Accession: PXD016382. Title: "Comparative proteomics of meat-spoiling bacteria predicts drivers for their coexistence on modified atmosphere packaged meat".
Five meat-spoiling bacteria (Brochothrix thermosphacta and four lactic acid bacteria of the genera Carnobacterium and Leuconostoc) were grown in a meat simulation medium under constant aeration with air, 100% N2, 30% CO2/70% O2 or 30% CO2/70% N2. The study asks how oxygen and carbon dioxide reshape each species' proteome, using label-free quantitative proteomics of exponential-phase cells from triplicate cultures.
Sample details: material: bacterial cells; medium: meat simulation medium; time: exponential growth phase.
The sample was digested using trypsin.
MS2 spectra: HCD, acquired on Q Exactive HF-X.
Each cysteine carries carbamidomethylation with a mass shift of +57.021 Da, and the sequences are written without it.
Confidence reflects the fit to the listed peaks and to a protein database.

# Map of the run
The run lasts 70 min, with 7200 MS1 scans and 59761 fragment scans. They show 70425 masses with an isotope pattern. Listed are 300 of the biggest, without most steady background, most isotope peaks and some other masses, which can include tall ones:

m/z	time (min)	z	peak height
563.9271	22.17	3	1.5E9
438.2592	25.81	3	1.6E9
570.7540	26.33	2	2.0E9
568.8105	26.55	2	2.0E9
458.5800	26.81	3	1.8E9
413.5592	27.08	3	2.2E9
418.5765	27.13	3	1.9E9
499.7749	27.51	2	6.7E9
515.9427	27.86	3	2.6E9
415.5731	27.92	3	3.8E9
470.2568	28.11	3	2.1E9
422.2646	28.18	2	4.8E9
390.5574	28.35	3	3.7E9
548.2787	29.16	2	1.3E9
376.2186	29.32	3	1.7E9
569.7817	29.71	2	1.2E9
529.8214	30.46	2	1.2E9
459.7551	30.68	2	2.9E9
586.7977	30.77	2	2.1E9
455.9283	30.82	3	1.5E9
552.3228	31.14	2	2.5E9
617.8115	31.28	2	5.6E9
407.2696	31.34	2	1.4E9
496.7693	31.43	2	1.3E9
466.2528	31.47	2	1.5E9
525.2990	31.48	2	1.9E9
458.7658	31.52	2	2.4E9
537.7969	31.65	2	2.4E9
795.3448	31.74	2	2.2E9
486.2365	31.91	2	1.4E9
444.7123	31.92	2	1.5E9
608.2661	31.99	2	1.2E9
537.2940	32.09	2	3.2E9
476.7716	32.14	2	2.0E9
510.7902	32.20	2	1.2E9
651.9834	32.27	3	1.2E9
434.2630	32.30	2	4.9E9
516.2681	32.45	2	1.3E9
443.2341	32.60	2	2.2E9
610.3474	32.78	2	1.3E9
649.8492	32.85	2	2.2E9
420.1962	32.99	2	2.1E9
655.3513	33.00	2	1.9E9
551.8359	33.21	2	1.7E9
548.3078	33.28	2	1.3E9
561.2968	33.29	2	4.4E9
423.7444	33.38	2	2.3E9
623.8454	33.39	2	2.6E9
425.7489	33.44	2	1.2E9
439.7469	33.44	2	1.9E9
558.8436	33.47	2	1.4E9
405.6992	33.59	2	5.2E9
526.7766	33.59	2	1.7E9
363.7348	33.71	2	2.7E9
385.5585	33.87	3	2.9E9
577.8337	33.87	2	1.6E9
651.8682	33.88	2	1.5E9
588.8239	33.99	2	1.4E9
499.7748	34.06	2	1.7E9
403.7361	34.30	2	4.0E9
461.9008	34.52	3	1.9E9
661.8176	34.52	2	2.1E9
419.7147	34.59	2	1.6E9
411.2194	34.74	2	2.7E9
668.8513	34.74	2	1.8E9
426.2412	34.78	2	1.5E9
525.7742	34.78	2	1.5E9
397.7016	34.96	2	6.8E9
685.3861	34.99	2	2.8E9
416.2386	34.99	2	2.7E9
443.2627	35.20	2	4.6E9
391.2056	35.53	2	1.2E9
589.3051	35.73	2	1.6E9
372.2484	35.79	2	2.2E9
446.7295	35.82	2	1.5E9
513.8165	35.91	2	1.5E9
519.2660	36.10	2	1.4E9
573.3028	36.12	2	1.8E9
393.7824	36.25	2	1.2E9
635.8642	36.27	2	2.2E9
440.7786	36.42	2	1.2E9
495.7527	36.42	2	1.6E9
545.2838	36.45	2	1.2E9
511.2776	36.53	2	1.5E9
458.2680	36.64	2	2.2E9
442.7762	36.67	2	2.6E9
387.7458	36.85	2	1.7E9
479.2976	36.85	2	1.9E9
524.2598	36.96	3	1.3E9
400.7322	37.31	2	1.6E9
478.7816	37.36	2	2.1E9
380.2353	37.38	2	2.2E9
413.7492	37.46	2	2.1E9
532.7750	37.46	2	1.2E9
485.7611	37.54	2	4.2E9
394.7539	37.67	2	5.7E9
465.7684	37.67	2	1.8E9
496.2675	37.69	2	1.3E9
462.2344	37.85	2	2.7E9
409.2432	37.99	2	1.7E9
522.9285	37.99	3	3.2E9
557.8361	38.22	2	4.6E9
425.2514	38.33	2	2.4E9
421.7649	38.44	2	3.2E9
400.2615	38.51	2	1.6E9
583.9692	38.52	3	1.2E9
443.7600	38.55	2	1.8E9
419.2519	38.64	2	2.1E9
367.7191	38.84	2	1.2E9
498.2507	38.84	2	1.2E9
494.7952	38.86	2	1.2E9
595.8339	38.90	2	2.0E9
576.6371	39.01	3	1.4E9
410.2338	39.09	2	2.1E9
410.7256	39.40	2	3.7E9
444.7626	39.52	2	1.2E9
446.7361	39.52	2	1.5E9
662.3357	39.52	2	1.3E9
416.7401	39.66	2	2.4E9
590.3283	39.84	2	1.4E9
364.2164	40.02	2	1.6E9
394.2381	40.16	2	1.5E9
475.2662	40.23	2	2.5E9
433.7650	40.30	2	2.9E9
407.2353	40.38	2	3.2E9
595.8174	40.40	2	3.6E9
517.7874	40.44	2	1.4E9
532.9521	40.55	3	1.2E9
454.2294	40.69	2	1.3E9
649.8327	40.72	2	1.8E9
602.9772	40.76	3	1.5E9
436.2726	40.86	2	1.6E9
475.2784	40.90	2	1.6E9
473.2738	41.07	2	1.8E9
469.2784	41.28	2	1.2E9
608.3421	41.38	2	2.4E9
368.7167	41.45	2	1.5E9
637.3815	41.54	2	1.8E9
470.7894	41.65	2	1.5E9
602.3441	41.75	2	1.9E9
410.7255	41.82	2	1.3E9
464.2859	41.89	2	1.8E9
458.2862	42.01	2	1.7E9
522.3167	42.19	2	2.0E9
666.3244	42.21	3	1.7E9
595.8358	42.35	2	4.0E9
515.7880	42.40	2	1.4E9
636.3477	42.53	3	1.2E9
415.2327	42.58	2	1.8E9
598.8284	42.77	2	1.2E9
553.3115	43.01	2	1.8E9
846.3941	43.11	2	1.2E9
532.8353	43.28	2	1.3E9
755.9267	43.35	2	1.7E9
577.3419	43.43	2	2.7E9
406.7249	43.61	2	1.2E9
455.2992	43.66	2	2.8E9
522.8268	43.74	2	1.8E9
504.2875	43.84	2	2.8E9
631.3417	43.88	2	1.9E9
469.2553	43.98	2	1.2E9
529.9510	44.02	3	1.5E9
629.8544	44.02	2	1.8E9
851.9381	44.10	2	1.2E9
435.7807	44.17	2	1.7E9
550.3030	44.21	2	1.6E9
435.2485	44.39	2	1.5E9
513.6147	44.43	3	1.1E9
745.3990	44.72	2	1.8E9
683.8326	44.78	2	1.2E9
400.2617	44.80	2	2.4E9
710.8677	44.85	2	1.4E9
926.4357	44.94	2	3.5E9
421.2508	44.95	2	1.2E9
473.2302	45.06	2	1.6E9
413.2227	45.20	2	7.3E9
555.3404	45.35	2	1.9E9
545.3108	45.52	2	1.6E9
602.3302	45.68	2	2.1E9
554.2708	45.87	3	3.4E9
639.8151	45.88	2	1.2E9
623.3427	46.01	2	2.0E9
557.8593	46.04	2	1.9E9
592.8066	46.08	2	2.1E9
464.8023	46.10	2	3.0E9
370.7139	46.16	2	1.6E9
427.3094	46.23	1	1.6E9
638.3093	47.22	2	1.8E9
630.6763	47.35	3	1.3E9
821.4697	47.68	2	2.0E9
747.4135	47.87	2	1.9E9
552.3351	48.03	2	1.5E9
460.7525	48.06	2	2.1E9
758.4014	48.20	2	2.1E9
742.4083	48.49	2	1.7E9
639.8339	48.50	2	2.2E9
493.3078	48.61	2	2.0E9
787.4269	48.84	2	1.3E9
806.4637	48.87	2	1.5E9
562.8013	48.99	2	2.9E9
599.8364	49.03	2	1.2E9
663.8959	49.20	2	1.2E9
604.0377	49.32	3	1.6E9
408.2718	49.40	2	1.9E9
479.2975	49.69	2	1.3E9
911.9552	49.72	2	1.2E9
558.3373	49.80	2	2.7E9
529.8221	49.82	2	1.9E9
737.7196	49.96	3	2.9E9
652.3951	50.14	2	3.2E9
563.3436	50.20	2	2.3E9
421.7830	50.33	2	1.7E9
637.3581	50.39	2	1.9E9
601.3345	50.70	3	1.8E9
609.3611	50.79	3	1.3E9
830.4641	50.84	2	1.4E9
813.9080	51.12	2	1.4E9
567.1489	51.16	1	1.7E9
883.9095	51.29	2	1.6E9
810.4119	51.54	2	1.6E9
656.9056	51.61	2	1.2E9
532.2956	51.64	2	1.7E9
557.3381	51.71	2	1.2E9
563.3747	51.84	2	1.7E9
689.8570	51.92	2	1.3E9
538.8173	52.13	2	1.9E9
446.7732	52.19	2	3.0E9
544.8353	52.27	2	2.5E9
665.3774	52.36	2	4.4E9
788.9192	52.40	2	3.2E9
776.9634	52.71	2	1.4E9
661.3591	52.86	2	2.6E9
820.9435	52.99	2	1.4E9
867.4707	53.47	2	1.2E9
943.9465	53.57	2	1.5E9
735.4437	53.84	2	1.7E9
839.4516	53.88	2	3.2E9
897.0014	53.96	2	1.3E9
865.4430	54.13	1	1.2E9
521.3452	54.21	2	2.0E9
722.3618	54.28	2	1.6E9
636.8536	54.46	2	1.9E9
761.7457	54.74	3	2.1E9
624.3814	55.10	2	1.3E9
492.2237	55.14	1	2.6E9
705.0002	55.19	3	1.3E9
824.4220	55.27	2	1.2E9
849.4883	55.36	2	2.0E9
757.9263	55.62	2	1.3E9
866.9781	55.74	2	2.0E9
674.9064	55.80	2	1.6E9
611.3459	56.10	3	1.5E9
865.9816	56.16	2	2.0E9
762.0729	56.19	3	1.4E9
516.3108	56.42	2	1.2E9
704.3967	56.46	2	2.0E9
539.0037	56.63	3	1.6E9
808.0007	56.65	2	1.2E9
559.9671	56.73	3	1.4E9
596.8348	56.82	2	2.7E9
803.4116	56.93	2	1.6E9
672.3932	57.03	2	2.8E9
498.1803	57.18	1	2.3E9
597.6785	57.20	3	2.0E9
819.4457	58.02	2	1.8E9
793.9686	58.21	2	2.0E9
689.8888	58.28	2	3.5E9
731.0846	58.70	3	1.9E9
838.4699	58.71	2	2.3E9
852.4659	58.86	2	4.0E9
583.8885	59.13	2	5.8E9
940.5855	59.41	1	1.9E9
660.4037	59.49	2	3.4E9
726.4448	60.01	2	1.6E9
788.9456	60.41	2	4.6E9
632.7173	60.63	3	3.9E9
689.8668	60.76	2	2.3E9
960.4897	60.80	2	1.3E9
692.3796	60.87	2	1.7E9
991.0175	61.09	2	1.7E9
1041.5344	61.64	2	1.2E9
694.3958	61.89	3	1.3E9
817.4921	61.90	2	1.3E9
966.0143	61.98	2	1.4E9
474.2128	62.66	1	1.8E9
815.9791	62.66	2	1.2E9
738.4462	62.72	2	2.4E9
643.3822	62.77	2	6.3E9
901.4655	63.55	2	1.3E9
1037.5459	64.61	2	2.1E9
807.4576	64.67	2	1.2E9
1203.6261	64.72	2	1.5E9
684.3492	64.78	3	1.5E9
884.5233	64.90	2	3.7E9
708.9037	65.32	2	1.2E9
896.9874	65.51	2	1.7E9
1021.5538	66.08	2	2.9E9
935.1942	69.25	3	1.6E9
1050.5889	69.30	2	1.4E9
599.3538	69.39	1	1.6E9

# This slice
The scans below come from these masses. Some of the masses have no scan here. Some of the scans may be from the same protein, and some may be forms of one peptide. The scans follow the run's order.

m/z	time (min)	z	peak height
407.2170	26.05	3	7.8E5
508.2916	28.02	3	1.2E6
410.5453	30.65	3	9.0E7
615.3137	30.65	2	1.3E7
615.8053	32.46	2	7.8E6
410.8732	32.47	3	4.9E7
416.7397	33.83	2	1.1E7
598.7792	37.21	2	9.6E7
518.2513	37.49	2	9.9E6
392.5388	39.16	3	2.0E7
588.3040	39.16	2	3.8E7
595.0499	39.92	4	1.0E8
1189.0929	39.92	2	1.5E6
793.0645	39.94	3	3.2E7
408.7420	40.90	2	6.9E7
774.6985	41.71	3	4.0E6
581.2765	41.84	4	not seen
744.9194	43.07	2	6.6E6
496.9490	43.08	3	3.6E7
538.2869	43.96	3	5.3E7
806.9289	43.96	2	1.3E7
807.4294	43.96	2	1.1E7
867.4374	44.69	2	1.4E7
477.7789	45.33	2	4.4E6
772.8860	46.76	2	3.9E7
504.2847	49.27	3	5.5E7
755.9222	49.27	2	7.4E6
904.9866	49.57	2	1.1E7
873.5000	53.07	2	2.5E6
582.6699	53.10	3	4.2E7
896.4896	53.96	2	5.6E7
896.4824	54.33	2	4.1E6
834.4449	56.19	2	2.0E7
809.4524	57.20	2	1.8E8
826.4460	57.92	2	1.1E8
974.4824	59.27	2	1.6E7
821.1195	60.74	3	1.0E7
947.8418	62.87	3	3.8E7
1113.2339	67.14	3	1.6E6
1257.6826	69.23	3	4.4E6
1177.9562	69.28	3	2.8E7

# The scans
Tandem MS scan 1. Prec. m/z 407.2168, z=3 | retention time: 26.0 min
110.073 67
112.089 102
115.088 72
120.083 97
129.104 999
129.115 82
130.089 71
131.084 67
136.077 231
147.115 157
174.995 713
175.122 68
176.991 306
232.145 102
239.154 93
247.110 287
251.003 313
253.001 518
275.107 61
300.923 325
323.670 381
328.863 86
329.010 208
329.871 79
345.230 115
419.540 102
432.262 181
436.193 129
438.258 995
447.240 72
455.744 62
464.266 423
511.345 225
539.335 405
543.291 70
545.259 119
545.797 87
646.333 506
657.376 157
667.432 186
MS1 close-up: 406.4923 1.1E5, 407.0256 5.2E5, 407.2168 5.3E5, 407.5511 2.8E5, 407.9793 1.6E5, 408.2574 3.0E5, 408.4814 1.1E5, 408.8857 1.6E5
Ranking:
1. EYNRPQSIGR	0.99
From: Probable glycine dehydrogenase (decarboxylating) subunit 2 (gcvPB, A0A2X0QD22)
Fragment ions:
  175.122 y1
  232.145 y2
  345.230 y3
  432.262 y4
  657.376 y6
  464.266 y8²⁺
  545.797 y9²⁺
  543.291 y5-NH3
  275.107 b2-H2O
  545.259 b4-H2O
  112.089 Imm-R-NH3
  129.115 Imm-R
  136.077 Imm-Y

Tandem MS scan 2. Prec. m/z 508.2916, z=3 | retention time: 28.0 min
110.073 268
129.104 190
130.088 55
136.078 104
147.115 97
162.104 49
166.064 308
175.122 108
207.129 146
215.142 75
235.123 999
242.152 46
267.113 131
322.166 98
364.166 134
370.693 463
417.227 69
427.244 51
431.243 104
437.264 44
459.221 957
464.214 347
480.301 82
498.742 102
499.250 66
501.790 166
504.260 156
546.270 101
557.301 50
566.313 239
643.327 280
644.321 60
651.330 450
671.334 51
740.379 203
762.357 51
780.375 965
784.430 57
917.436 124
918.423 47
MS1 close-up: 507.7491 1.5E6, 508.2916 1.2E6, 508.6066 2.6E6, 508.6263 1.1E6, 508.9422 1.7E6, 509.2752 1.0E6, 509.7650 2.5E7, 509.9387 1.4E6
Ranking: none found

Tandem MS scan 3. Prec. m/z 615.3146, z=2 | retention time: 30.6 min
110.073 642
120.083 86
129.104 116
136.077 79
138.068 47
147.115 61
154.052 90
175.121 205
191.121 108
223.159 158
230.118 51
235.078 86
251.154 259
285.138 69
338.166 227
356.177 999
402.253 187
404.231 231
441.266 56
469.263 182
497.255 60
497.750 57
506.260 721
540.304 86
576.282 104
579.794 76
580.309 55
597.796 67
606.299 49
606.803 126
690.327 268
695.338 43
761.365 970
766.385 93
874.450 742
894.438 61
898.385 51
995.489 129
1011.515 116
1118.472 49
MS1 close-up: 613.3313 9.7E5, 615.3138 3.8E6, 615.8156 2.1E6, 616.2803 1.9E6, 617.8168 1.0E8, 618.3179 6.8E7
Ranking:
1. AFHLANGDTQR	0.99
From: Probable glycine dehydrogenase (decarboxylating) subunit 2 (gcvPB, A0A2X0QD22)
Fragment ions:
  175.121 y1
  404.231 y3
  576.282 y5
  690.327 y6
  761.365 y7
  874.450 y8
  1011.515 y9
  506.260 y9²⁺
  579.794 y10²⁺
  356.177 b3
  469.263 b4
  540.304 b5
  497.255 y9-H2O²⁺
  497.750 y9-NH3²⁺
  338.166 b3-H2O
  191.121 a2
  441.266 a4
  606.803 precursor-NH3²⁺
  223.159 int HL-CO
  230.118 int TQ
  251.154 int HL
  285.138 int FH
  110.073 Imm-H
  120.083 Imm-F

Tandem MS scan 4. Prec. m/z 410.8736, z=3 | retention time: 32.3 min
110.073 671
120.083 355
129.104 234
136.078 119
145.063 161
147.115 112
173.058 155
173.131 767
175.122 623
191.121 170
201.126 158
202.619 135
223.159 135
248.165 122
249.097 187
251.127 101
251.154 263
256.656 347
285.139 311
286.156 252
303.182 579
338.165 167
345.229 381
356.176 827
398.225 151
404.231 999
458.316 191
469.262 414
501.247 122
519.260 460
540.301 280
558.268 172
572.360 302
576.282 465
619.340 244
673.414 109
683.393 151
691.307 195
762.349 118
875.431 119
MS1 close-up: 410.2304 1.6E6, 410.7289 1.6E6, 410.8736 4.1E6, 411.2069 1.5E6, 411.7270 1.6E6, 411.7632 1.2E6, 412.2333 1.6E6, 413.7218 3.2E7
Compared with scan 3, the neutral mass is about 0.98 Da heavier. The peaks in common include scan 3's b3, b4, b5, y1, y3 and y5. Shifted by that mass: that scan's y6 to 691.307, y7 to 762.349, y8 to 875.431.
Ranking:
1. AFHLAN[Deamidated]GDTQR	0.99
From: Probable glycine dehydrogenase (decarboxylating) subunit 2 (gcvPB, A0A2X0QD22)
Fragment ions:
  175.122 y1
  303.182 y2
  404.231 y3
  202.619 y3²⁺
  519.260 y4
  576.282 y5
  691.307 y6
  762.349 y7
  875.431 y8
  356.176 b3
  469.262 b4
  540.301 b5
  286.156 y2-NH3
  501.247 y4-H2O
  251.127 y4-H2O²⁺
  558.268 y5-H2O
  338.165 b3-H2O
  191.121 a2
  145.063 int N[Deamidated]G-CO
  173.058 int N[Deamidated]G
  223.159 int HL-CO
  251.154 int HL
  285.139 int FH
  398.225 int FHL
  110.073 Imm-H
  120.083 Imm-F

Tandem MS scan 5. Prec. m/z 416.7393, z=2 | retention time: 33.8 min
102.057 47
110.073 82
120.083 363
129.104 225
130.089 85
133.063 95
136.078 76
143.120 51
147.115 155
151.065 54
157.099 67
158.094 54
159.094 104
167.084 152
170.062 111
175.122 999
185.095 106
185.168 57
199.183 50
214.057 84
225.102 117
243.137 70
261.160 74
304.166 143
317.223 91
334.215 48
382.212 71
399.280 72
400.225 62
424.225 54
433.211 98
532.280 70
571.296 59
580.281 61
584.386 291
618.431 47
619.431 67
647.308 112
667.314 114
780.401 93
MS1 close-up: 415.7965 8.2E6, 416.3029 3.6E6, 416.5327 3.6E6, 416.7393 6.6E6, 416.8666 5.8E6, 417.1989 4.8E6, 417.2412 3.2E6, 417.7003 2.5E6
Ranking:
1. TM[Oxidation]GPIGLK	0.90
From: Probable glycine dehydrogenase (decarboxylating) subunit 2 (gcvPB, A0A2X0QD22)
Fragment ions:
  147.115 y1
  317.223 y3
  584.386 y6
  130.089 y1-NH3

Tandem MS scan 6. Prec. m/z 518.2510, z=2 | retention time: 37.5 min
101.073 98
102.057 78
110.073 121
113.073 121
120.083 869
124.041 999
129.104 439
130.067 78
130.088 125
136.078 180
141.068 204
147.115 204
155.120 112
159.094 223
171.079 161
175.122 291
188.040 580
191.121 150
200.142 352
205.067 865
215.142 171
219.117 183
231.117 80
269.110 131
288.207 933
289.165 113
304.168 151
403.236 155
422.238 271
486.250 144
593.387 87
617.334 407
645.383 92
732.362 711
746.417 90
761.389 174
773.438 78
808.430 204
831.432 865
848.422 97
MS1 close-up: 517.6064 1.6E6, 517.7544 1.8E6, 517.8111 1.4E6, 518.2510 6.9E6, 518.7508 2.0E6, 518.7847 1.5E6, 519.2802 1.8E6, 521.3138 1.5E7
Ranking:
1. GM[Oxidation]VDVDDLR	0.99
From: Probable glycine dehydrogenase (decarboxylating) subunit 2 (gcvPB, A0A2X0QD22)
Fragment ions:
  175.122 y1
  288.207 y2
  403.236 y3
  617.334 y5
  732.362 y6
  831.432 y7
  205.067 b2
  141.068 b2-CH4SO
  486.250 precursor-CH4SO²⁺

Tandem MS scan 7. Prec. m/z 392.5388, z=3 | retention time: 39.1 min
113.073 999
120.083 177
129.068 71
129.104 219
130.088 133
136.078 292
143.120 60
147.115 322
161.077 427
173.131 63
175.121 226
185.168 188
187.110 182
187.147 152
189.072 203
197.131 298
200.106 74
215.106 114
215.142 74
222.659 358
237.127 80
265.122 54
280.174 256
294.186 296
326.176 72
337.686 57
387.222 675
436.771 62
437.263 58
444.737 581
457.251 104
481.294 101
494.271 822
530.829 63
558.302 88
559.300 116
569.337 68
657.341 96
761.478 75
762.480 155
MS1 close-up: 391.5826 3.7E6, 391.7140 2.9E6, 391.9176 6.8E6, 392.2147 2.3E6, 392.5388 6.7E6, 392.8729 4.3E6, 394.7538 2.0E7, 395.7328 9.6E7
Ranking:
1. GMVDVDDLRR	0.99
From: Probable glycine dehydrogenase (decarboxylating) subunit 2 (gcvPB, A0A2X0QD22)
Fragment ions:
  175.121 y1
  222.659 y3²⁺
  280.174 y4²⁺
  337.686 y5²⁺
  387.222 y6²⁺
  444.737 y7²⁺
  494.271 y8²⁺
  189.072 b2
  657.341 y5-NH3
  161.077 a2
  187.110 int VD-CO
  215.106 int VD

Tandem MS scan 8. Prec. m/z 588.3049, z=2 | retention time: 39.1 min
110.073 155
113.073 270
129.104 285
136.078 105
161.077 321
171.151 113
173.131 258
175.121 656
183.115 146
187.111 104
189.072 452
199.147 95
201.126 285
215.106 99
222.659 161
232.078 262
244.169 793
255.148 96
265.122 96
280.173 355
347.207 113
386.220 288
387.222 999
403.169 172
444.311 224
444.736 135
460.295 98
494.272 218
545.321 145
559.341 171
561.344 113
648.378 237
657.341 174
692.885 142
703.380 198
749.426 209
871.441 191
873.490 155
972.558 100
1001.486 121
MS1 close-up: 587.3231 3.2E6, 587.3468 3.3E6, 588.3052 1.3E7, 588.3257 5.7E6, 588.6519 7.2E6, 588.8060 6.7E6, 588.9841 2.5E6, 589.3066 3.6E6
Same neutral mass as scan 7, at another charge and at about the same time. The peaks in common include scan 7's b2, y1, y6²⁺, y7²⁺ and y8²⁺.
Ranking:
1. GMVDVDDLRR	0.99
From: Probable glycine dehydrogenase (decarboxylating) subunit 2 (gcvPB, A0A2X0QD22)
Fragment ions:
  175.121 y1
  444.311 y3
  559.341 y4
  387.222 y6²⁺
  444.736 y7²⁺
  494.272 y8²⁺
  189.072 b2
  403.169 b4
  1001.486 b9
  657.341 y5-NH3
  871.441 y7-NH3
  161.077 a2
  187.111 int VD-CO
  215.106 int VD

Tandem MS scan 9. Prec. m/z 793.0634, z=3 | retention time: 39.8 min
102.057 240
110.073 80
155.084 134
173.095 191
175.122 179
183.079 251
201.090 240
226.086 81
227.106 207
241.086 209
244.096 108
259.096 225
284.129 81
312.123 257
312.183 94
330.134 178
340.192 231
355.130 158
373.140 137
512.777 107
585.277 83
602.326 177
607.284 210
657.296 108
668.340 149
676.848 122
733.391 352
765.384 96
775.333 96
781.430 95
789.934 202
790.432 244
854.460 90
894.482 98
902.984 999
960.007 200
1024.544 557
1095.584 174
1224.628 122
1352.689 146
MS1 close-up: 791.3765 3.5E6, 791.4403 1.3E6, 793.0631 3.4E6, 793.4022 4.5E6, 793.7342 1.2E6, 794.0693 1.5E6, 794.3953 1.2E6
Ranking:
1. EAEENPEIIQEAPHTTYIHR	0.99
From: Probable glycine dehydrogenase (decarboxylating) subunit 2 (gcvPB, A0A2X0QD22)
Fragment ions:
  175.122 y1
  312.183 y2
  790.432 y6
  1024.544 y8
  512.777 y8²⁺
  1095.584 y9
  1224.628 y10
  1352.689 y11
  676.848 y11²⁺
  733.391 y12²⁺
  789.934 y13²⁺
  854.460 y14²⁺
  902.984 y15²⁺
  960.007 y16²⁺
  201.090 b2
  330.134 b3
  668.340 y11-NH3²⁺
  183.079 b2-H2O
  312.123 b3-H2O
  102.057 a1
  173.095 a2
  226.086 int EN-H2O
  227.106 int PE
  241.086 int EE-H2O
  244.096 int EN
  259.096 int EE
  340.192 int PEI
  355.130 int EEN-H2O
  373.140 int EEN
  110.073 Imm-H

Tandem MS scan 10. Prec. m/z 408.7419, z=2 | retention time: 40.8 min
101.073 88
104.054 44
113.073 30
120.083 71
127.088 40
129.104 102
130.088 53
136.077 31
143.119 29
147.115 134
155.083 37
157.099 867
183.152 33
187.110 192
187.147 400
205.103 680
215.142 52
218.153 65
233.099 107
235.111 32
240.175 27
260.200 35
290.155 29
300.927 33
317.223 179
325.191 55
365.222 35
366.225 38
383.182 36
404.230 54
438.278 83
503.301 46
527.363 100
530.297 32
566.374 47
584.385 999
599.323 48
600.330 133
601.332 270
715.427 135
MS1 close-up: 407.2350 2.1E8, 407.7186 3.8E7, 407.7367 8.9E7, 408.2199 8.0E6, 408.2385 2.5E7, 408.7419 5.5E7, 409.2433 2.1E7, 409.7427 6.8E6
Relative to scan 5, this peptide measures about 15.99 Da lighter. The peaks in common include scan 5's y1, y3 and y6.
Ranking:
1. TMGPIGLK	0.99
From: Probable glycine dehydrogenase (decarboxylating) subunit 2 (gcvPB, A0A2X0QD22)
Fragment ions:
  147.115 y1
  260.200 y2
  317.223 y3
  527.363 y5
  584.385 y6
  715.427 y7
  233.099 b2
  129.104 y1-H2O
  130.088 y1-NH3
  205.103 a2
  127.088 int GP-CO
  155.083 int GP
  325.191 int GPIG
  104.054 Imm-M

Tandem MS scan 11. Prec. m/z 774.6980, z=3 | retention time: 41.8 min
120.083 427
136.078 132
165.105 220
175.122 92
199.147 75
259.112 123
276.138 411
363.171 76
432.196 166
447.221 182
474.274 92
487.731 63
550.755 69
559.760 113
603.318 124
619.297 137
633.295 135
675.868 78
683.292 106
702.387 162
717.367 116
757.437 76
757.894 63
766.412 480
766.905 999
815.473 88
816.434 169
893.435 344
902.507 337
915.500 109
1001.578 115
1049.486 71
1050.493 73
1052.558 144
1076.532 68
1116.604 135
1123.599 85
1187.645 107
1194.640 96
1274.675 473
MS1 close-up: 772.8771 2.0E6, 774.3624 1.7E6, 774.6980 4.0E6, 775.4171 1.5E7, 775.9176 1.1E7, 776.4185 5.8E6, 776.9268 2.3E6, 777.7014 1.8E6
Ranking:
1. LSNHNHGVDSGFYPLGSCTMK picked at isotope +1	0.90
From: Probable glycine dehydrogenase (decarboxylating) subunit 2 (gcvPB, A0A2X0QD22)
Fragment ions:
  683.292 y6
  893.435 y8
  447.221 y8²⁺
  487.731 b9²⁺
  559.760 b11²⁺
  633.295 b12²⁺
  550.755 b11-H2O²⁺
  120.083 Imm-F
  136.078 Imm-Y

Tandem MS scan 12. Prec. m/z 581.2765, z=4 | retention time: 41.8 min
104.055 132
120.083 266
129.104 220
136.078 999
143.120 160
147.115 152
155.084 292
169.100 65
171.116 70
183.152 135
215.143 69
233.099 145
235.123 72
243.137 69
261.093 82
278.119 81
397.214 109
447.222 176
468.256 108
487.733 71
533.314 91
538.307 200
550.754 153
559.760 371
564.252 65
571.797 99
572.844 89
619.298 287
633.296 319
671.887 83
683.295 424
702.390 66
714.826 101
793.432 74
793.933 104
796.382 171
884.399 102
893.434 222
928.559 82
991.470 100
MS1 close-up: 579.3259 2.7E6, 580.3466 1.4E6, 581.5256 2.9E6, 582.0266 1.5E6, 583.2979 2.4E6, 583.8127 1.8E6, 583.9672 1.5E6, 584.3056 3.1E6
Ranking:
1. LSNHNHGVDSGFYPLGSCTMK picked at isotope +1	0.90
From: Probable glycine dehydrogenase (decarboxylating) subunit 2 (gcvPB, A0A2X0QD22)
Fragment ions:
  147.115 y1
  683.295 y6
  796.382 y7
  893.434 y8
  447.222 y8²⁺
  487.733 b9²⁺
  559.760 b11²⁺
  633.296 b12²⁺
  714.826 b13²⁺
  129.104 y1-H2O
  550.754 b11-H2O²⁺
  143.120 int LG-CO
  171.116 int LG
  233.099 int TM
  104.055 Imm-M
  120.083 Imm-F
  136.078 Imm-Y

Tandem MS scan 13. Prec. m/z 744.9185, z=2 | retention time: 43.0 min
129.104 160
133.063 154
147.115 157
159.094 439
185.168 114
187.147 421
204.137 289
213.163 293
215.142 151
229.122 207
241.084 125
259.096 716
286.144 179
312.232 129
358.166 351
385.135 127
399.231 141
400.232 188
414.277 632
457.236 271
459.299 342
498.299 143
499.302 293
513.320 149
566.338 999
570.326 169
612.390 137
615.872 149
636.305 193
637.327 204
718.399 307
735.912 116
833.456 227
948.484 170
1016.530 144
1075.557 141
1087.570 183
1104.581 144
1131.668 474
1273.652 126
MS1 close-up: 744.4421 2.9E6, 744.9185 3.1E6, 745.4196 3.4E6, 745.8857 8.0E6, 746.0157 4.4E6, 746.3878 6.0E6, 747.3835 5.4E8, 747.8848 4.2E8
Ranking:
1. EEVPAGEHIIPIGK	0.90
From: Alpha-ketoacid dehydrogenase subunit beta (CNY62_01965, A0A1D2K762)
Fragment ions:
  147.115 y1
  204.137 y2
  414.277 y4
  1131.668 y11
  566.338 y11²⁺
  615.872 y12²⁺
  259.096 b2
  358.166 b3
  1075.557 b10
  129.104 y1-H2O
  241.084 b2-H2O
  735.912 precursor-H2O²⁺
  229.122 int EV
Likely also present: VADTGVDPTELM[Oxidation]VK, charge 2, m/z 745.89; its peaks: b3 286.144, y7 833.456, y8 948.484, y10 1104.581

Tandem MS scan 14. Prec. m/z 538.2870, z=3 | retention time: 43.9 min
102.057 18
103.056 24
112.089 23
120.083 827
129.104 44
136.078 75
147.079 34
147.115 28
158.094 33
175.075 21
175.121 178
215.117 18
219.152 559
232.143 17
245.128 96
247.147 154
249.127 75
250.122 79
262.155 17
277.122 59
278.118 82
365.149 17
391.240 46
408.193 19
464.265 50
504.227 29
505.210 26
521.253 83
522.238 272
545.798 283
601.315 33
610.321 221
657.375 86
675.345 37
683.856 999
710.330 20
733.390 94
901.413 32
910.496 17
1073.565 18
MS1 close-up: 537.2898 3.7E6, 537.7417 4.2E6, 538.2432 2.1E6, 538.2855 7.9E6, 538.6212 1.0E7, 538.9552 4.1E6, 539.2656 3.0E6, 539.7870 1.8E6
Against scan 1, this peptide measures about 393.21 Da heavier. Recurring here: scan 1's y1, y2, y6, y8²⁺ and y9²⁺.
Ranking:
1. FVFEYNRPQSIGR	0.99
From: Probable glycine dehydrogenase (decarboxylating) subunit 2 (gcvPB, A0A2X0QD22)
Fragment ions:
  175.121 y1
  232.143 y2
  657.375 y6
  464.265 y8²⁺
  545.798 y9²⁺
  610.321 y10²⁺
  683.856 y11²⁺
  733.390 y12²⁺
  247.147 b2
  158.094 y1-NH3
  215.117 y2-NH3
  910.496 y8-NH3
  1073.565 y9-NH3
  601.315 y10-H2O²⁺
  675.345 y11-NH3²⁺
  219.152 a2
  249.127 int FE-CO
  250.122 int YN-CO
  277.122 int FE
  278.118 int YN
  102.057 Imm-E
  112.089 Imm-R-NH3
  120.083 Imm-F
  136.078 Imm-Y

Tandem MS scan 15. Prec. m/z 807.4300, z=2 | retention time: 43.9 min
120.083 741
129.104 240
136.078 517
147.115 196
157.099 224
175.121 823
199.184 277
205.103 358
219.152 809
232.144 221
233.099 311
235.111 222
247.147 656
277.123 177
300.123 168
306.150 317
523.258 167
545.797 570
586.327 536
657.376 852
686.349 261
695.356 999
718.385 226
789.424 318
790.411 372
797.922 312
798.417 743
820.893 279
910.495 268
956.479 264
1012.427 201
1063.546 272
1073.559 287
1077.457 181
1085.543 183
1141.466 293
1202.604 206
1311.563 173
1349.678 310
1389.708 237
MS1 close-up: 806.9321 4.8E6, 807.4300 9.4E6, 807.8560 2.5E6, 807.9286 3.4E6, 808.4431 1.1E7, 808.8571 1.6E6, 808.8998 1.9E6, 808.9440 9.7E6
Ranking:
1. FVFEYNRPQSIGR picked at isotope +1	0.90
From: Probable glycine dehydrogenase (decarboxylating) subunit 2 (gcvPB, A0A2X0QD22)
Fragment ions:
  175.121 y1
  232.144 y2
  657.376 y6
  545.797 y9²⁺
  247.147 b2
  523.258 b4
  956.479 b7
  910.495 y8-NH3
  1073.559 y9-NH3
  1202.604 y10-NH3
  1349.678 y11-NH3
  219.152 a2
  797.922 precursor-H2O²⁺
  798.417 precursor-NH3²⁺
  277.123 int FE
  120.083 Imm-F
  136.078 Imm-Y

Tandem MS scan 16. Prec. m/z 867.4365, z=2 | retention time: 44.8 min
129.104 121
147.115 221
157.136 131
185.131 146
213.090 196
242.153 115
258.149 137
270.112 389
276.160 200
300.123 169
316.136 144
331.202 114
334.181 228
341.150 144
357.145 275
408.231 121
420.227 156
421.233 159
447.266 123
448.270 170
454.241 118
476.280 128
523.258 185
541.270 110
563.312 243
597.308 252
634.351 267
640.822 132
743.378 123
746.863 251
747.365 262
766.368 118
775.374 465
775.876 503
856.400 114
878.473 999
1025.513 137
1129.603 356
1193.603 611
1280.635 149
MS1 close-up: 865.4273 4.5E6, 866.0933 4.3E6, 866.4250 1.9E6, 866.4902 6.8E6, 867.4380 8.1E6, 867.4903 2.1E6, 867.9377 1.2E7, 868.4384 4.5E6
Ranking:
1. LAGPDSPAM[Oxidation]PFASSIEK	0.99
From: Alpha-ketoacid dehydrogenase subunit beta (CNY62_01965, A0A1D2K762)
Fragment ions:
  147.115 y1
  276.160 y2
  476.280 y4
  563.312 y5
  634.351 y6
  878.473 y8
  1025.513 y9
  1193.603 y11
  597.308 y11²⁺
  1280.635 y12
  640.822 y12²⁺
  746.863 y14²⁺
  775.374 y15²⁺
  185.131 b2
  242.153 b3
  454.241 b5
  541.270 b6
  856.400 b9
  129.104 y1-H2O
  258.149 y2-H2O
  1129.603 y11-CH4SO
  743.378 y15-CH4SO²⁺
  766.368 y15-H2O²⁺
  523.258 b6-H2O
  157.136 a2
  213.090 int PD
  270.112 int GPD
  300.123 int PDS
  316.136 int PAM[Oxidation]
  341.150 int AGPD
  357.145 int GPDS
  747.365 y14²⁺ 13C
  775.876 y15²⁺ 13C

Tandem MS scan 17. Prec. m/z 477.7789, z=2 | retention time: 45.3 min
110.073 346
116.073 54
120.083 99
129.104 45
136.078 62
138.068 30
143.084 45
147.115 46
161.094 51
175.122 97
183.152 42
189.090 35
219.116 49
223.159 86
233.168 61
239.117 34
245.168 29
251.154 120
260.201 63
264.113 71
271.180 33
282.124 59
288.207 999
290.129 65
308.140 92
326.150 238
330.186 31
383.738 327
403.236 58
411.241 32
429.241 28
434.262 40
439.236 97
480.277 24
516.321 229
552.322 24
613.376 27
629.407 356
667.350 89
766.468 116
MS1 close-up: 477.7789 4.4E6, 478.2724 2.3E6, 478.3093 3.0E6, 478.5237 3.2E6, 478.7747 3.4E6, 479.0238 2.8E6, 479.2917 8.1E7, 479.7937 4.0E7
Ranking:
1. STHLLDLR	0.99
From: Alpha-ketoacid dehydrogenase subunit beta (CNY62_01965, A0A1D2K762)
Fragment ions:
  175.122 y1
  288.207 y2
  403.236 y3
  516.321 y4
  629.407 y5
  766.468 y6
  383.738 y6²⁺
  434.262 y7²⁺
  189.090 b2
  326.150 b3
  439.236 b4
  552.322 b5
  667.350 b6
  271.180 y2-NH3
  308.140 b3-H2O
  161.094 a2
  411.241 a4
  223.159 int HL-CO
  239.117 int TH
  251.154 int HL
  110.073 Imm-H

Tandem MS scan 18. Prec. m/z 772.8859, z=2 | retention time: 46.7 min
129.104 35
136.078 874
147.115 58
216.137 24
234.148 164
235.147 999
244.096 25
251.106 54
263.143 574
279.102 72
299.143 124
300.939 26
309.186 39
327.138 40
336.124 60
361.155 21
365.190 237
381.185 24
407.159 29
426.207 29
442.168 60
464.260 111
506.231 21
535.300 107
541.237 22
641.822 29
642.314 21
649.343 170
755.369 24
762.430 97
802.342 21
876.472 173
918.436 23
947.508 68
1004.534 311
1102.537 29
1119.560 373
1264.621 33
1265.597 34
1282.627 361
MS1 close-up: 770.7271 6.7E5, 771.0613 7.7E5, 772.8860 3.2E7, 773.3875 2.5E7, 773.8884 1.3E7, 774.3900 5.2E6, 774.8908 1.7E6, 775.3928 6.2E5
Ranking:
1. VYYDGANLNAVMSK	0.99
From: Probable glycine dehydrogenase (decarboxylating) subunit 2 (gcvPB, A0A2X0QD22)
Fragment ions:
  147.115 y1
  234.148 y2
  365.190 y3
  464.260 y4
  535.300 y5
  649.343 y6
  762.430 y7
  876.472 y8
  947.508 y9
  1004.534 y10
  1119.560 y11
  1282.627 y12
  641.822 y12²⁺
  263.143 b2
  426.207 b3
  541.237 b4
  129.104 y1-H2O
  216.137 y2-H2O
  1102.537 y11-NH3
  1264.621 y12-H2O
  1265.597 y12-NH3
  235.147 a2
  244.096 int DGA
  251.106 int YD-CO
  279.102 int YD
  299.143 int YY-CO
  327.138 int YY
  336.124 int YDG
  407.159 int YDGA
  442.168 int YYD
  136.078 Imm-Y

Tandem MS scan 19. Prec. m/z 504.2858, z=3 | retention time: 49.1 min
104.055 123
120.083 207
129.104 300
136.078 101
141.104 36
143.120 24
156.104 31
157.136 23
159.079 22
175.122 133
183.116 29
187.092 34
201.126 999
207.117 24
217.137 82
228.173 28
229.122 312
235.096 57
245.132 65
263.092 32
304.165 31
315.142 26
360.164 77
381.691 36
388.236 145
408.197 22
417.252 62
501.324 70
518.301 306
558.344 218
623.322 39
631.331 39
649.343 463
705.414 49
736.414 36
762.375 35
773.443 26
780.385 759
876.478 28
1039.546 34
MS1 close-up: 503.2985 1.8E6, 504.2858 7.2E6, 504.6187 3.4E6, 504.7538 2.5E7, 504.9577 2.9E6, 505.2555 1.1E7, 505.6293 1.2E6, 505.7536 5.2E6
Ranking:
1. VKPFYGNFGINVR	0.99
From: Probable glycine dehydrogenase (decarboxylating) subunit 2 (gcvPB, A0A2X0QD22)
Fragment ions:
  175.122 y1
  388.236 y3
  501.324 y4
  558.344 y5
  705.414 y6
  876.478 y8
  1039.546 y9
  228.173 b2
  120.083 Imm-F
  136.078 Imm-Y

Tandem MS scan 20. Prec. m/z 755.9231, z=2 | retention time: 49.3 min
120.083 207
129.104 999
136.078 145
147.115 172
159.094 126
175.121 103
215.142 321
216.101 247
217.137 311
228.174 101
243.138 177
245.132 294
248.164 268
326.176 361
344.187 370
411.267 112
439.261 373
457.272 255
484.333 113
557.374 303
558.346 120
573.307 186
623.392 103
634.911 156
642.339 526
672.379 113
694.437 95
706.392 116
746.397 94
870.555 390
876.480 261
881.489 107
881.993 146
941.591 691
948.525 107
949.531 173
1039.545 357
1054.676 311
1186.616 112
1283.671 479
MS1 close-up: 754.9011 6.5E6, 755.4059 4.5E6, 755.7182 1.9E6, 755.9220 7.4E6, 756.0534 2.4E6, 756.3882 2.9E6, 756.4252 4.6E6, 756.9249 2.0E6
The same neutral mass as scan 19, in a different charge state and at about the same time. Recurring here: that scan's b2, y1, y5, y8 and y9.
Ranking:
1. VKPFYGNFGINVR	0.99
From: Probable glycine dehydrogenase (decarboxylating) subunit 2 (gcvPB, A0A2X0QD22)
Fragment ions:
  175.121 y1
  558.346 y5
  876.480 y8
  1039.545 y9
  1186.616 y10
  1283.671 y11
  642.339 y11²⁺
  706.392 y12²⁺
  228.174 b2
  120.083 Imm-F
  136.078 Imm-Y

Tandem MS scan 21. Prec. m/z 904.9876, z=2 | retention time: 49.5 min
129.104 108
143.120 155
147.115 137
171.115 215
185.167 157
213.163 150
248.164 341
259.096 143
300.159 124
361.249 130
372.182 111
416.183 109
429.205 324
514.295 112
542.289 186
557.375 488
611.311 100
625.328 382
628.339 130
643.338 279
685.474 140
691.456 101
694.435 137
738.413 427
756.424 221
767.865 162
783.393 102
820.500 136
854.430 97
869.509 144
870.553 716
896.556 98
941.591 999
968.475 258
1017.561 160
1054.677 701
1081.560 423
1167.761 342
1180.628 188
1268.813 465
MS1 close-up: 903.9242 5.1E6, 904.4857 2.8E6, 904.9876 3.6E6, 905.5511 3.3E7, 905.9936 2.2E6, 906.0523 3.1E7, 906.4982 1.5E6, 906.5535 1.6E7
Ranking:
1. LVTENAVLNANYIM[Oxidation]AR picked at isotope +1	0.90
From: Probable glycine dehydrogenase (decarboxylating) subunit 2 (gcvPB, A0A2X0QD22)
Fragment ions:
  783.393 y6
  854.430 y7
  968.475 y8
  1081.560 y9
  1180.628 y10
  213.163 b2
  628.339 b6
  1017.561 y9-CH4SO
  611.311 b6-NH3
  185.167 a2

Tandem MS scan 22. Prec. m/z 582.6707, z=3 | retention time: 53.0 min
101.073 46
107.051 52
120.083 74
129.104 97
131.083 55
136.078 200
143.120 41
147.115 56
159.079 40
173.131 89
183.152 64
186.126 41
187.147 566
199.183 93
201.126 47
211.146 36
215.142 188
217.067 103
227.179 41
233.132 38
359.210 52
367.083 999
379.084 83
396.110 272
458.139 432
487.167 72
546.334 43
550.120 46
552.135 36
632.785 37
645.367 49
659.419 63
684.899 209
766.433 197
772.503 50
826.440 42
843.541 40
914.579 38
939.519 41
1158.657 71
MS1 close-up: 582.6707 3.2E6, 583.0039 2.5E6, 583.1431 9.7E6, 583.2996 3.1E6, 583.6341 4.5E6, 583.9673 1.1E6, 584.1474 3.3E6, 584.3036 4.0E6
Ranking:
1. TIYPLDEAAIIEAAKK	0.99
From: Alpha-ketoacid dehydrogenase subunit beta (CNY62_01965, A0A1D2K762)
Fragment ions:
  147.115 y1
  546.334 y5
  659.419 y6
  772.503 y7
  843.541 y8
  914.579 y9
  1158.657 y11
  684.899 y13²⁺
  766.433 y14²⁺
  215.142 b2
  129.104 y1-H2O
  187.147 a2
  136.078 Imm-Y

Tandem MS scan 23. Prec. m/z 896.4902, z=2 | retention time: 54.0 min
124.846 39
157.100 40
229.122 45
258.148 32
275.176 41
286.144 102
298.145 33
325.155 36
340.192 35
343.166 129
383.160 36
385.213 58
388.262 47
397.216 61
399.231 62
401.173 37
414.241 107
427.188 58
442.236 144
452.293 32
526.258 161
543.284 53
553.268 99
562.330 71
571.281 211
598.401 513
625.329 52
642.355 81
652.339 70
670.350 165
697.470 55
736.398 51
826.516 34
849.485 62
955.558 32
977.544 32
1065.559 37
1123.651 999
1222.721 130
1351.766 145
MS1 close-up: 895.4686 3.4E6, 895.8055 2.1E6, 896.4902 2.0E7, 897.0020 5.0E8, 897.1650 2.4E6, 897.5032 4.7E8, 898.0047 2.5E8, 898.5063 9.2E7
Ranking:
1. LVTENAVLNANYIMAR	0.60
From: Probable glycine dehydrogenase (decarboxylating) subunit 2 (gcvPB, A0A2X0QD22), if the peptide is right
Fragment ions:
  1065.559 y9

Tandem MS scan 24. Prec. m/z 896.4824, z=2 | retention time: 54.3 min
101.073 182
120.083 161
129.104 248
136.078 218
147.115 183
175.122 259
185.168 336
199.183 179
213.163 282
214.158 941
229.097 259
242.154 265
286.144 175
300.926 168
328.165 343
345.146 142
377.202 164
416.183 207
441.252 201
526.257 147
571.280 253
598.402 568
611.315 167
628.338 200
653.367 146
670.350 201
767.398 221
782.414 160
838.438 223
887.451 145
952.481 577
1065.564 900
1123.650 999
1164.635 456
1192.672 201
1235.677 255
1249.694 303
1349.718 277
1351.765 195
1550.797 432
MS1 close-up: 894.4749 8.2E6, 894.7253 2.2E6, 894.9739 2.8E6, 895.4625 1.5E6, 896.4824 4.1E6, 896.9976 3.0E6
Ranking:
1. LVTENAVLNANYIMAR	0.90
From: Probable glycine dehydrogenase (decarboxylating) subunit 2 (gcvPB, A0A2X0QD22)
Fragment ions:
  175.122 y1
  377.202 y3
  767.398 y6
  838.438 y7
  952.481 y8
  1065.564 y9
  1164.635 y10
  1235.677 y11
  1349.718 y12
  213.163 b2
  628.338 b6
  611.315 b6-NH3
  185.168 a2
  345.146 int TEN
  416.183 int TENA
  136.078 Imm-Y
Likely also present: GDLGVEVPAEEVPIIQK, charge 2, m/z 897.00; its peaks: y1 147.115, b3 286.144, b6 571.280, y5 598.402, b7 670.350, y10 1123.650, y12 1351.765

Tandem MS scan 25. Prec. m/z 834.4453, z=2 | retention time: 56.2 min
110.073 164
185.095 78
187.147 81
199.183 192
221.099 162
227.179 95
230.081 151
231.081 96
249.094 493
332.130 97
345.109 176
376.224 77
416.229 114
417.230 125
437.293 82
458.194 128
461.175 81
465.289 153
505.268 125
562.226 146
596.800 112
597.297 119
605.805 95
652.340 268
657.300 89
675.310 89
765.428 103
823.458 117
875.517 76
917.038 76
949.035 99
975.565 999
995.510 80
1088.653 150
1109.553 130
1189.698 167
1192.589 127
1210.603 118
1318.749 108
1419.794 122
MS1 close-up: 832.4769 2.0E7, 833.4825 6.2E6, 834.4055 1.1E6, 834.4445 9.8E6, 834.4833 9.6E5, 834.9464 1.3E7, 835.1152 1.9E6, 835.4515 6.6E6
Ranking:
1. M[Oxidation]TTETLPLIFEQTK	0.99
From: Probable glycine dehydrogenase (decarboxylating) subunit 2 (gcvPB, A0A2X0QD22)
Fragment ions:
  376.224 y3
  505.268 y4
  652.340 y5
  765.428 y6
  975.565 y8
  1088.653 y9
  1189.698 y10
  1318.749 y11
  1419.794 y12
  249.094 b2
  185.095 b2-CH4SO
  231.081 b2-H2O
  332.130 b3-H2O
  461.175 b4-H2O
  562.226 b5-H2O
  675.310 b6-H2O
  221.099 a2
  199.183 int LI-CO
  227.179 int LI

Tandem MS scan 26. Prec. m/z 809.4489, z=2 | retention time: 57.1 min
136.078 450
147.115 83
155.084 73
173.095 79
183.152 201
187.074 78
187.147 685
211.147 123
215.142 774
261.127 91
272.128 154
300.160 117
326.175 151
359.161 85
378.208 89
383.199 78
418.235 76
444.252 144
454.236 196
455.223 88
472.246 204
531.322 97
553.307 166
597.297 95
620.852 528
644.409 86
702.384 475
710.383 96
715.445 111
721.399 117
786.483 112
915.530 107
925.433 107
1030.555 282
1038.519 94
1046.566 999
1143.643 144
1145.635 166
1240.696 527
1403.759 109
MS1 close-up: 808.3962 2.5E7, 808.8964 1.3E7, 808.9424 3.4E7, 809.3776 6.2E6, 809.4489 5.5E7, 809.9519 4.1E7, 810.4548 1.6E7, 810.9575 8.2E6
Relative to scan 22, the neutral mass is about 128.11 Da lighter. Recurring here: scan 22's b2 and y1. Moved by the same mass: scan 22's y5 to 418.235 (y4 here), y6 to 531.322 (y5 here), y7 to 644.409 (y6 here), y8 to 715.445 (y7 here), y9 to 786.483 (y8 here).
Ranking:
1. TIYPLDEAAIIEAAK	0.99
From: Alpha-ketoacid dehydrogenase subunit beta (CNY62_01965, A0A1D2K762)
Fragment ions:
  147.115 y1
  418.235 y4
  531.322 y5
  644.409 y6
  715.445 y7
  786.483 y8
  915.530 y9
  1030.555 y10
  1143.643 y11
  1240.696 y12
  620.852 y12²⁺
  1403.759 y13
  702.384 y13²⁺
  215.142 b2
  378.208 b3
  187.147 a2
  183.152 int PL-CO
  211.147 int PL
  261.127 int YP
  272.128 int EAA
  326.175 int PLD
  455.223 int PLDE
  597.297 int PLDEAA
  136.078 Imm-Y
Likely also present: ATEGLVPIDGLEQFK, charge 2, m/z 808.94; its peaks: b2 173.095, b4 359.161, b5 472.246, y6 721.399, y9 1046.566, y10 1145.635

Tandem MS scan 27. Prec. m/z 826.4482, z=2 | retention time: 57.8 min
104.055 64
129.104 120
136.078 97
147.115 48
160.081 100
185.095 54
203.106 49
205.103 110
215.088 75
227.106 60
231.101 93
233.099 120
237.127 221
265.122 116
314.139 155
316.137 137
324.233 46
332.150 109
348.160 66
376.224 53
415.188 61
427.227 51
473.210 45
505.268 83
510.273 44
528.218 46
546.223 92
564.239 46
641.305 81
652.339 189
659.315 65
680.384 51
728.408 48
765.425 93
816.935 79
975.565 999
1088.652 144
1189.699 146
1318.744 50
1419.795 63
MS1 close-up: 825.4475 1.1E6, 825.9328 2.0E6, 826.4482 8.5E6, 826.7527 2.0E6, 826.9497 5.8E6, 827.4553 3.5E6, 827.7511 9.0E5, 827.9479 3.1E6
Compared with scan 25, this peptide measures about 15.99 Da lighter. Recurring here: that scan's y4, y5, y6, y8, y9, y10, y11 and y12. Moved by the same mass: that scan's b2 to 233.099.
Ranking:
1. MTTETLPLIFEQTK	0.99
From: Probable glycine dehydrogenase (decarboxylating) subunit 2 (gcvPB, A0A2X0QD22)
Fragment ions:
  147.115 y1
  376.224 y3
  505.268 y4
  652.339 y5
  765.425 y6
  975.565 y8
  1088.652 y9
  1189.699 y10
  1318.744 y11
  1419.795 y12
  233.099 b2
  564.239 b5
  129.104 y1-H2O
  215.088 b2-H2O
  316.137 b3-H2O
  659.315 b6-H2O
  205.103 a2
  185.095 int TT-H2O
  203.106 int TT
  231.101 int TE
  314.139 int TTE-H2O
  324.233 int LPL
  332.150 int TTE
  728.408 int PLIFEQ
  104.055 Imm-M

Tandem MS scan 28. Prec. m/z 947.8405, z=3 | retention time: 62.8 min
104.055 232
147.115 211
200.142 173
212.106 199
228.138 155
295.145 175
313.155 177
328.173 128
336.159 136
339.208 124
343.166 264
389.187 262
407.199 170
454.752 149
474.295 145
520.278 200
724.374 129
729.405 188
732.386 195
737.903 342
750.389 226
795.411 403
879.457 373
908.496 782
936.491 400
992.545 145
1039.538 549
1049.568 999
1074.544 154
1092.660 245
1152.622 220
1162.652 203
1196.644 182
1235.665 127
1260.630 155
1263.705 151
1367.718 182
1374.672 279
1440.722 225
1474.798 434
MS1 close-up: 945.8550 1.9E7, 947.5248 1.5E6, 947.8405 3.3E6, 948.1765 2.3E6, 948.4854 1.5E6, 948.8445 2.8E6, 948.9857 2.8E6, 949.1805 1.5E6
Ranking:
1. VVDHTTAALMLTNPNTLGLFEEDIVK	0.99
From: Probable glycine dehydrogenase (decarboxylating) subunit 2 (gcvPB, A0A2X0QD22)
Fragment ions:
  147.115 y1
  474.295 y4
  732.386 y6
  879.457 y7
  992.545 y8
  1049.568 y9
  1162.652 y10
  1263.705 y11
  1474.798 y13
  737.903 y13²⁺
  724.374 b7
  795.411 b8
  908.496 b9
  454.752 b9²⁺
  1039.538 b10
  520.278 b10²⁺
  1152.622 b11
  1367.718 b13
  1235.665 b12-H2O
  212.106 int NP
  295.145 int TNP-H2O
  313.155 int TNP
  104.055 Imm-M

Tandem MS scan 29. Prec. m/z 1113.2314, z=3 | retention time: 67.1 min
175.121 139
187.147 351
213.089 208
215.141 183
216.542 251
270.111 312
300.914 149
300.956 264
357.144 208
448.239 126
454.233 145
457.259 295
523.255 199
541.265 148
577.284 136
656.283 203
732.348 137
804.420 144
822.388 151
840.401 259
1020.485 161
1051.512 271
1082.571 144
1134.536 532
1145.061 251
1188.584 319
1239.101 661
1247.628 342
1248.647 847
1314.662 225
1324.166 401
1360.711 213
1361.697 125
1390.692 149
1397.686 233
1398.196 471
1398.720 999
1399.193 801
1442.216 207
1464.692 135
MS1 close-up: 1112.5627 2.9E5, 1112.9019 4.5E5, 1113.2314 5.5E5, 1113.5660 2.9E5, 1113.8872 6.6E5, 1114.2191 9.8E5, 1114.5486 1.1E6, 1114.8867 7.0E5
Ranking:
1. LAGPDSPAMPFASSIEKEFLINTDQVEAAMR picked at isotope +2	0.90
From: Alpha-ketoacid dehydrogenase subunit beta (CNY62_01965, A0A1D2K762)
Fragment ions:
  175.121 y1
  448.239 y4
  577.284 y5
  804.420 y7
  1020.485 y9
  1134.536 y10
  1247.628 y11
  1360.711 y12
  1248.647 y22²⁺
  1398.196 y25²⁺
  454.233 b5
  541.265 b6
  840.401 b9
  523.255 b6-H2O
  822.388 b9-H2O
  270.111 int GPD
  357.144 int GPDS

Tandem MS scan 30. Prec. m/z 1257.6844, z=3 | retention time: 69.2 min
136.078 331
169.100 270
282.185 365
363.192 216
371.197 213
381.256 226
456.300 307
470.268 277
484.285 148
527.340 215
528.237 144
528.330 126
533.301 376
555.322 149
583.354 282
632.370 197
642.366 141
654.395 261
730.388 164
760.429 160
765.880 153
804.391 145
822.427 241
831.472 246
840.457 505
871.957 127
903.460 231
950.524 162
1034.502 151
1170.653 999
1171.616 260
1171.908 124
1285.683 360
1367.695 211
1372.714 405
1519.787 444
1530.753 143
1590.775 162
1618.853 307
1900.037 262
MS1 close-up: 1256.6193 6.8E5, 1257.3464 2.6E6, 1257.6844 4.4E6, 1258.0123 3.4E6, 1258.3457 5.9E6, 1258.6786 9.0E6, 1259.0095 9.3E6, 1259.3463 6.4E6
Ranking:
1. VLLITEDNKQGSVIGEVSAIIGENCLFDLDAPIAR picked at isotope +1	0.55
From: Alpha-ketoacid dehydrogenase subunit beta (CNY62_01965, A0A1D2K762), if the peptide is right
Fragment ions:
  456.300 y4
  527.340 y5
  642.366 y6
  1590.775 y14
  1372.714 y26²⁺
  840.457 b16-NH3²⁺

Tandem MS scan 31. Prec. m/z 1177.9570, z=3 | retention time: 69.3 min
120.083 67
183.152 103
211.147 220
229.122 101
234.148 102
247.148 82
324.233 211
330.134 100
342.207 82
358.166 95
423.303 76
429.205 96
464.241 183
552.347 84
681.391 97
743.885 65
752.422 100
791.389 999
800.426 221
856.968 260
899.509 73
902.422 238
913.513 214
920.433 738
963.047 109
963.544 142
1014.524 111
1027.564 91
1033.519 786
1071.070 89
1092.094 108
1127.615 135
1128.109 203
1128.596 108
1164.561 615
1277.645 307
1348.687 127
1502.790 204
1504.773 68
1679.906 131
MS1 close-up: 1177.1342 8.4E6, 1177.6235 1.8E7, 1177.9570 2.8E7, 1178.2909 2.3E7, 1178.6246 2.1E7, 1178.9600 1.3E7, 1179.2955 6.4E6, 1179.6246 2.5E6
Ranking:
1. LLDFGIHPPTTYFPLIVEEALMIEPTETESK picked at isotope +1	0.99
From: Probable glycine dehydrogenase (decarboxylating) subunit 2 (gcvPB, A0A2X0QD22)
Fragment ions:
  234.148 y2
  464.241 y4
  791.389 y7
  920.433 y8
  1033.519 y9
  1164.561 y10
  1277.645 y11
  1348.687 y12
  342.207 b3
  1502.790 b13
  800.426 b14²⁺
  856.968 b15²⁺
  913.513 b16²⁺
  963.047 b17²⁺
  1027.564 b18²⁺
  1092.094 b19²⁺
  1127.615 b20²⁺
  902.422 y8-H2O
  183.152 int PL-CO
  211.147 int PL
  229.122 int LD
  324.233 int PLI
  330.134 int EEA
  358.166 int VEE
  423.303 int PLIV
  429.205 int VEEA
  552.347 int PLIVE
  681.391 int PLIVEE
  120.083 Imm-F
  963.544 b17²⁺ 13C
  1128.109 b20²⁺ 13C

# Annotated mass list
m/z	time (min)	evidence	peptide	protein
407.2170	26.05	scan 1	EYNRPQSIGR	gcvPB
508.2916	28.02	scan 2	no label	-
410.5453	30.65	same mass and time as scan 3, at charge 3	AFHLANGDTQR	gcvPB
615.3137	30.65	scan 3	AFHLANGDTQR	gcvPB
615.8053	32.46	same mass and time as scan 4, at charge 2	AFHLAN[Deamidated]GDTQR	gcvPB
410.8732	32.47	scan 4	AFHLAN[Deamidated]GDTQR	gcvPB
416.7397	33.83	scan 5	TM[Oxidation]GPIGLK	gcvPB
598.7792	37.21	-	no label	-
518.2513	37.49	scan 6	GM[Oxidation]VDVDDLR	gcvPB
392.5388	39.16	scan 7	GMVDVDDLRR	gcvPB
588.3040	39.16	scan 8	GMVDVDDLRR	gcvPB
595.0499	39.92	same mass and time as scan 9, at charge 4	EAEENPEIIQEAPHTTYIHR	gcvPB
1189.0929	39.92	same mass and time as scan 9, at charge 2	EAEENPEIIQEAPHTTYIHR	gcvPB
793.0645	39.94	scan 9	EAEENPEIIQEAPHTTYIHR	gcvPB
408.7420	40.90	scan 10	TMGPIGLK	gcvPB
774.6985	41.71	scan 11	LSNHNHGVDSGFYPLGSCTMK picked at isotope +1	gcvPB
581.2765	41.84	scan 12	LSNHNHGVDSGFYPLGSCTMK picked at isotope +1	gcvPB
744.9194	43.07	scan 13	EEVPAGEHIIPIGK	Alpha-ketoacid dehydrogenase subunit beta (A0A1D2K762)
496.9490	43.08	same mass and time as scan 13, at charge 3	EEVPAGEHIIPIGK	Alpha-ketoacid dehydrogenase subunit beta (A0A1D2K762)
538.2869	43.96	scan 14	FVFEYNRPQSIGR	gcvPB
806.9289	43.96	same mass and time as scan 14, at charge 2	FVFEYNRPQSIGR	gcvPB
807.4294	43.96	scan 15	FVFEYNRPQSIGR picked at isotope +1	gcvPB
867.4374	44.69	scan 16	LAGPDSPAM[Oxidation]PFASSIEK	Alpha-ketoacid dehydrogenase subunit beta (A0A1D2K762)
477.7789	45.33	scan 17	STHLLDLR	Alpha-ketoacid dehydrogenase subunit beta (A0A1D2K762)
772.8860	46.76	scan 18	VYYDGANLNAVMSK	gcvPB
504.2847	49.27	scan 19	VKPFYGNFGINVR	gcvPB
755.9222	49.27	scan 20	VKPFYGNFGINVR	gcvPB
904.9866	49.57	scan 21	LVTENAVLNANYIM[Oxidation]AR picked at isotope +1	gcvPB
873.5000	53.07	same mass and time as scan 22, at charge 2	TIYPLDEAAIIEAAKK	Alpha-ketoacid dehydrogenase subunit beta (A0A1D2K762)
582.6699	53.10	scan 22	TIYPLDEAAIIEAAKK	Alpha-ketoacid dehydrogenase subunit beta (A0A1D2K762)
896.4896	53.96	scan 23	LVTENAVLNANYIMAR (uncertain)	gcvPB, if the peptide is right
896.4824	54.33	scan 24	LVTENAVLNANYIMAR	gcvPB
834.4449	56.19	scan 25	M[Oxidation]TTETLPLIFEQTK	gcvPB
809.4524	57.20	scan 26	TIYPLDEAAIIEAAK	Alpha-ketoacid dehydrogenase subunit beta (A0A1D2K762)
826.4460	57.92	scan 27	MTTETLPLIFEQTK	gcvPB
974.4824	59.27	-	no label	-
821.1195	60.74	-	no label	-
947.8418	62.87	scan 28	VVDHTTAALMLTNPNTLGLFEEDIVK	gcvPB
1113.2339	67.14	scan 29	LAGPDSPAMPFASSIEKEFLINTDQVEAAMR picked at isotope +2	Alpha-ketoacid dehydrogenase subunit beta (A0A1D2K762)
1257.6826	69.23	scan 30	VLLITEDNKQGSVIGEVSAIIGENCLFDLDAPIAR picked at isotope +1 (uncertain)	Alpha-ketoacid dehydrogenase subunit beta (A0A1D2K762), if the peptide is right
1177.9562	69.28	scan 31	LLDFGIHPPTTYFPLIVEEALMIEPTETESK picked at isotope +1	gcvPB

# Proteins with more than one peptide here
- Scans 1, 3, 4, 5, 6, 7, 8, 9, 10, 11, 12, 14, 15, 18, 19, 20, 21, 24, 25, 27, 28 and 31: 14 peptides of Probable glycine dehydrogenase (decarboxylating) subunit 2 (gcvPB, A0A2X0QD22). These scans cover residues 1-14, 63-83, 153-163, 196-231, 243-256, 311-336, 343-366, 404-434 and 450-469 of its 486 residues. Scan 23 may belong here too.
- Scans 13, 16, 17, 22, 26 and 29: 6 peptides of Alpha-ketoacid dehydrogenase subunit beta (CNY62_01965, A0A1D2K762). These scans cover residues 182-195, 230-253 and 292-322 of its 327 residues. Scan 30 may belong here too.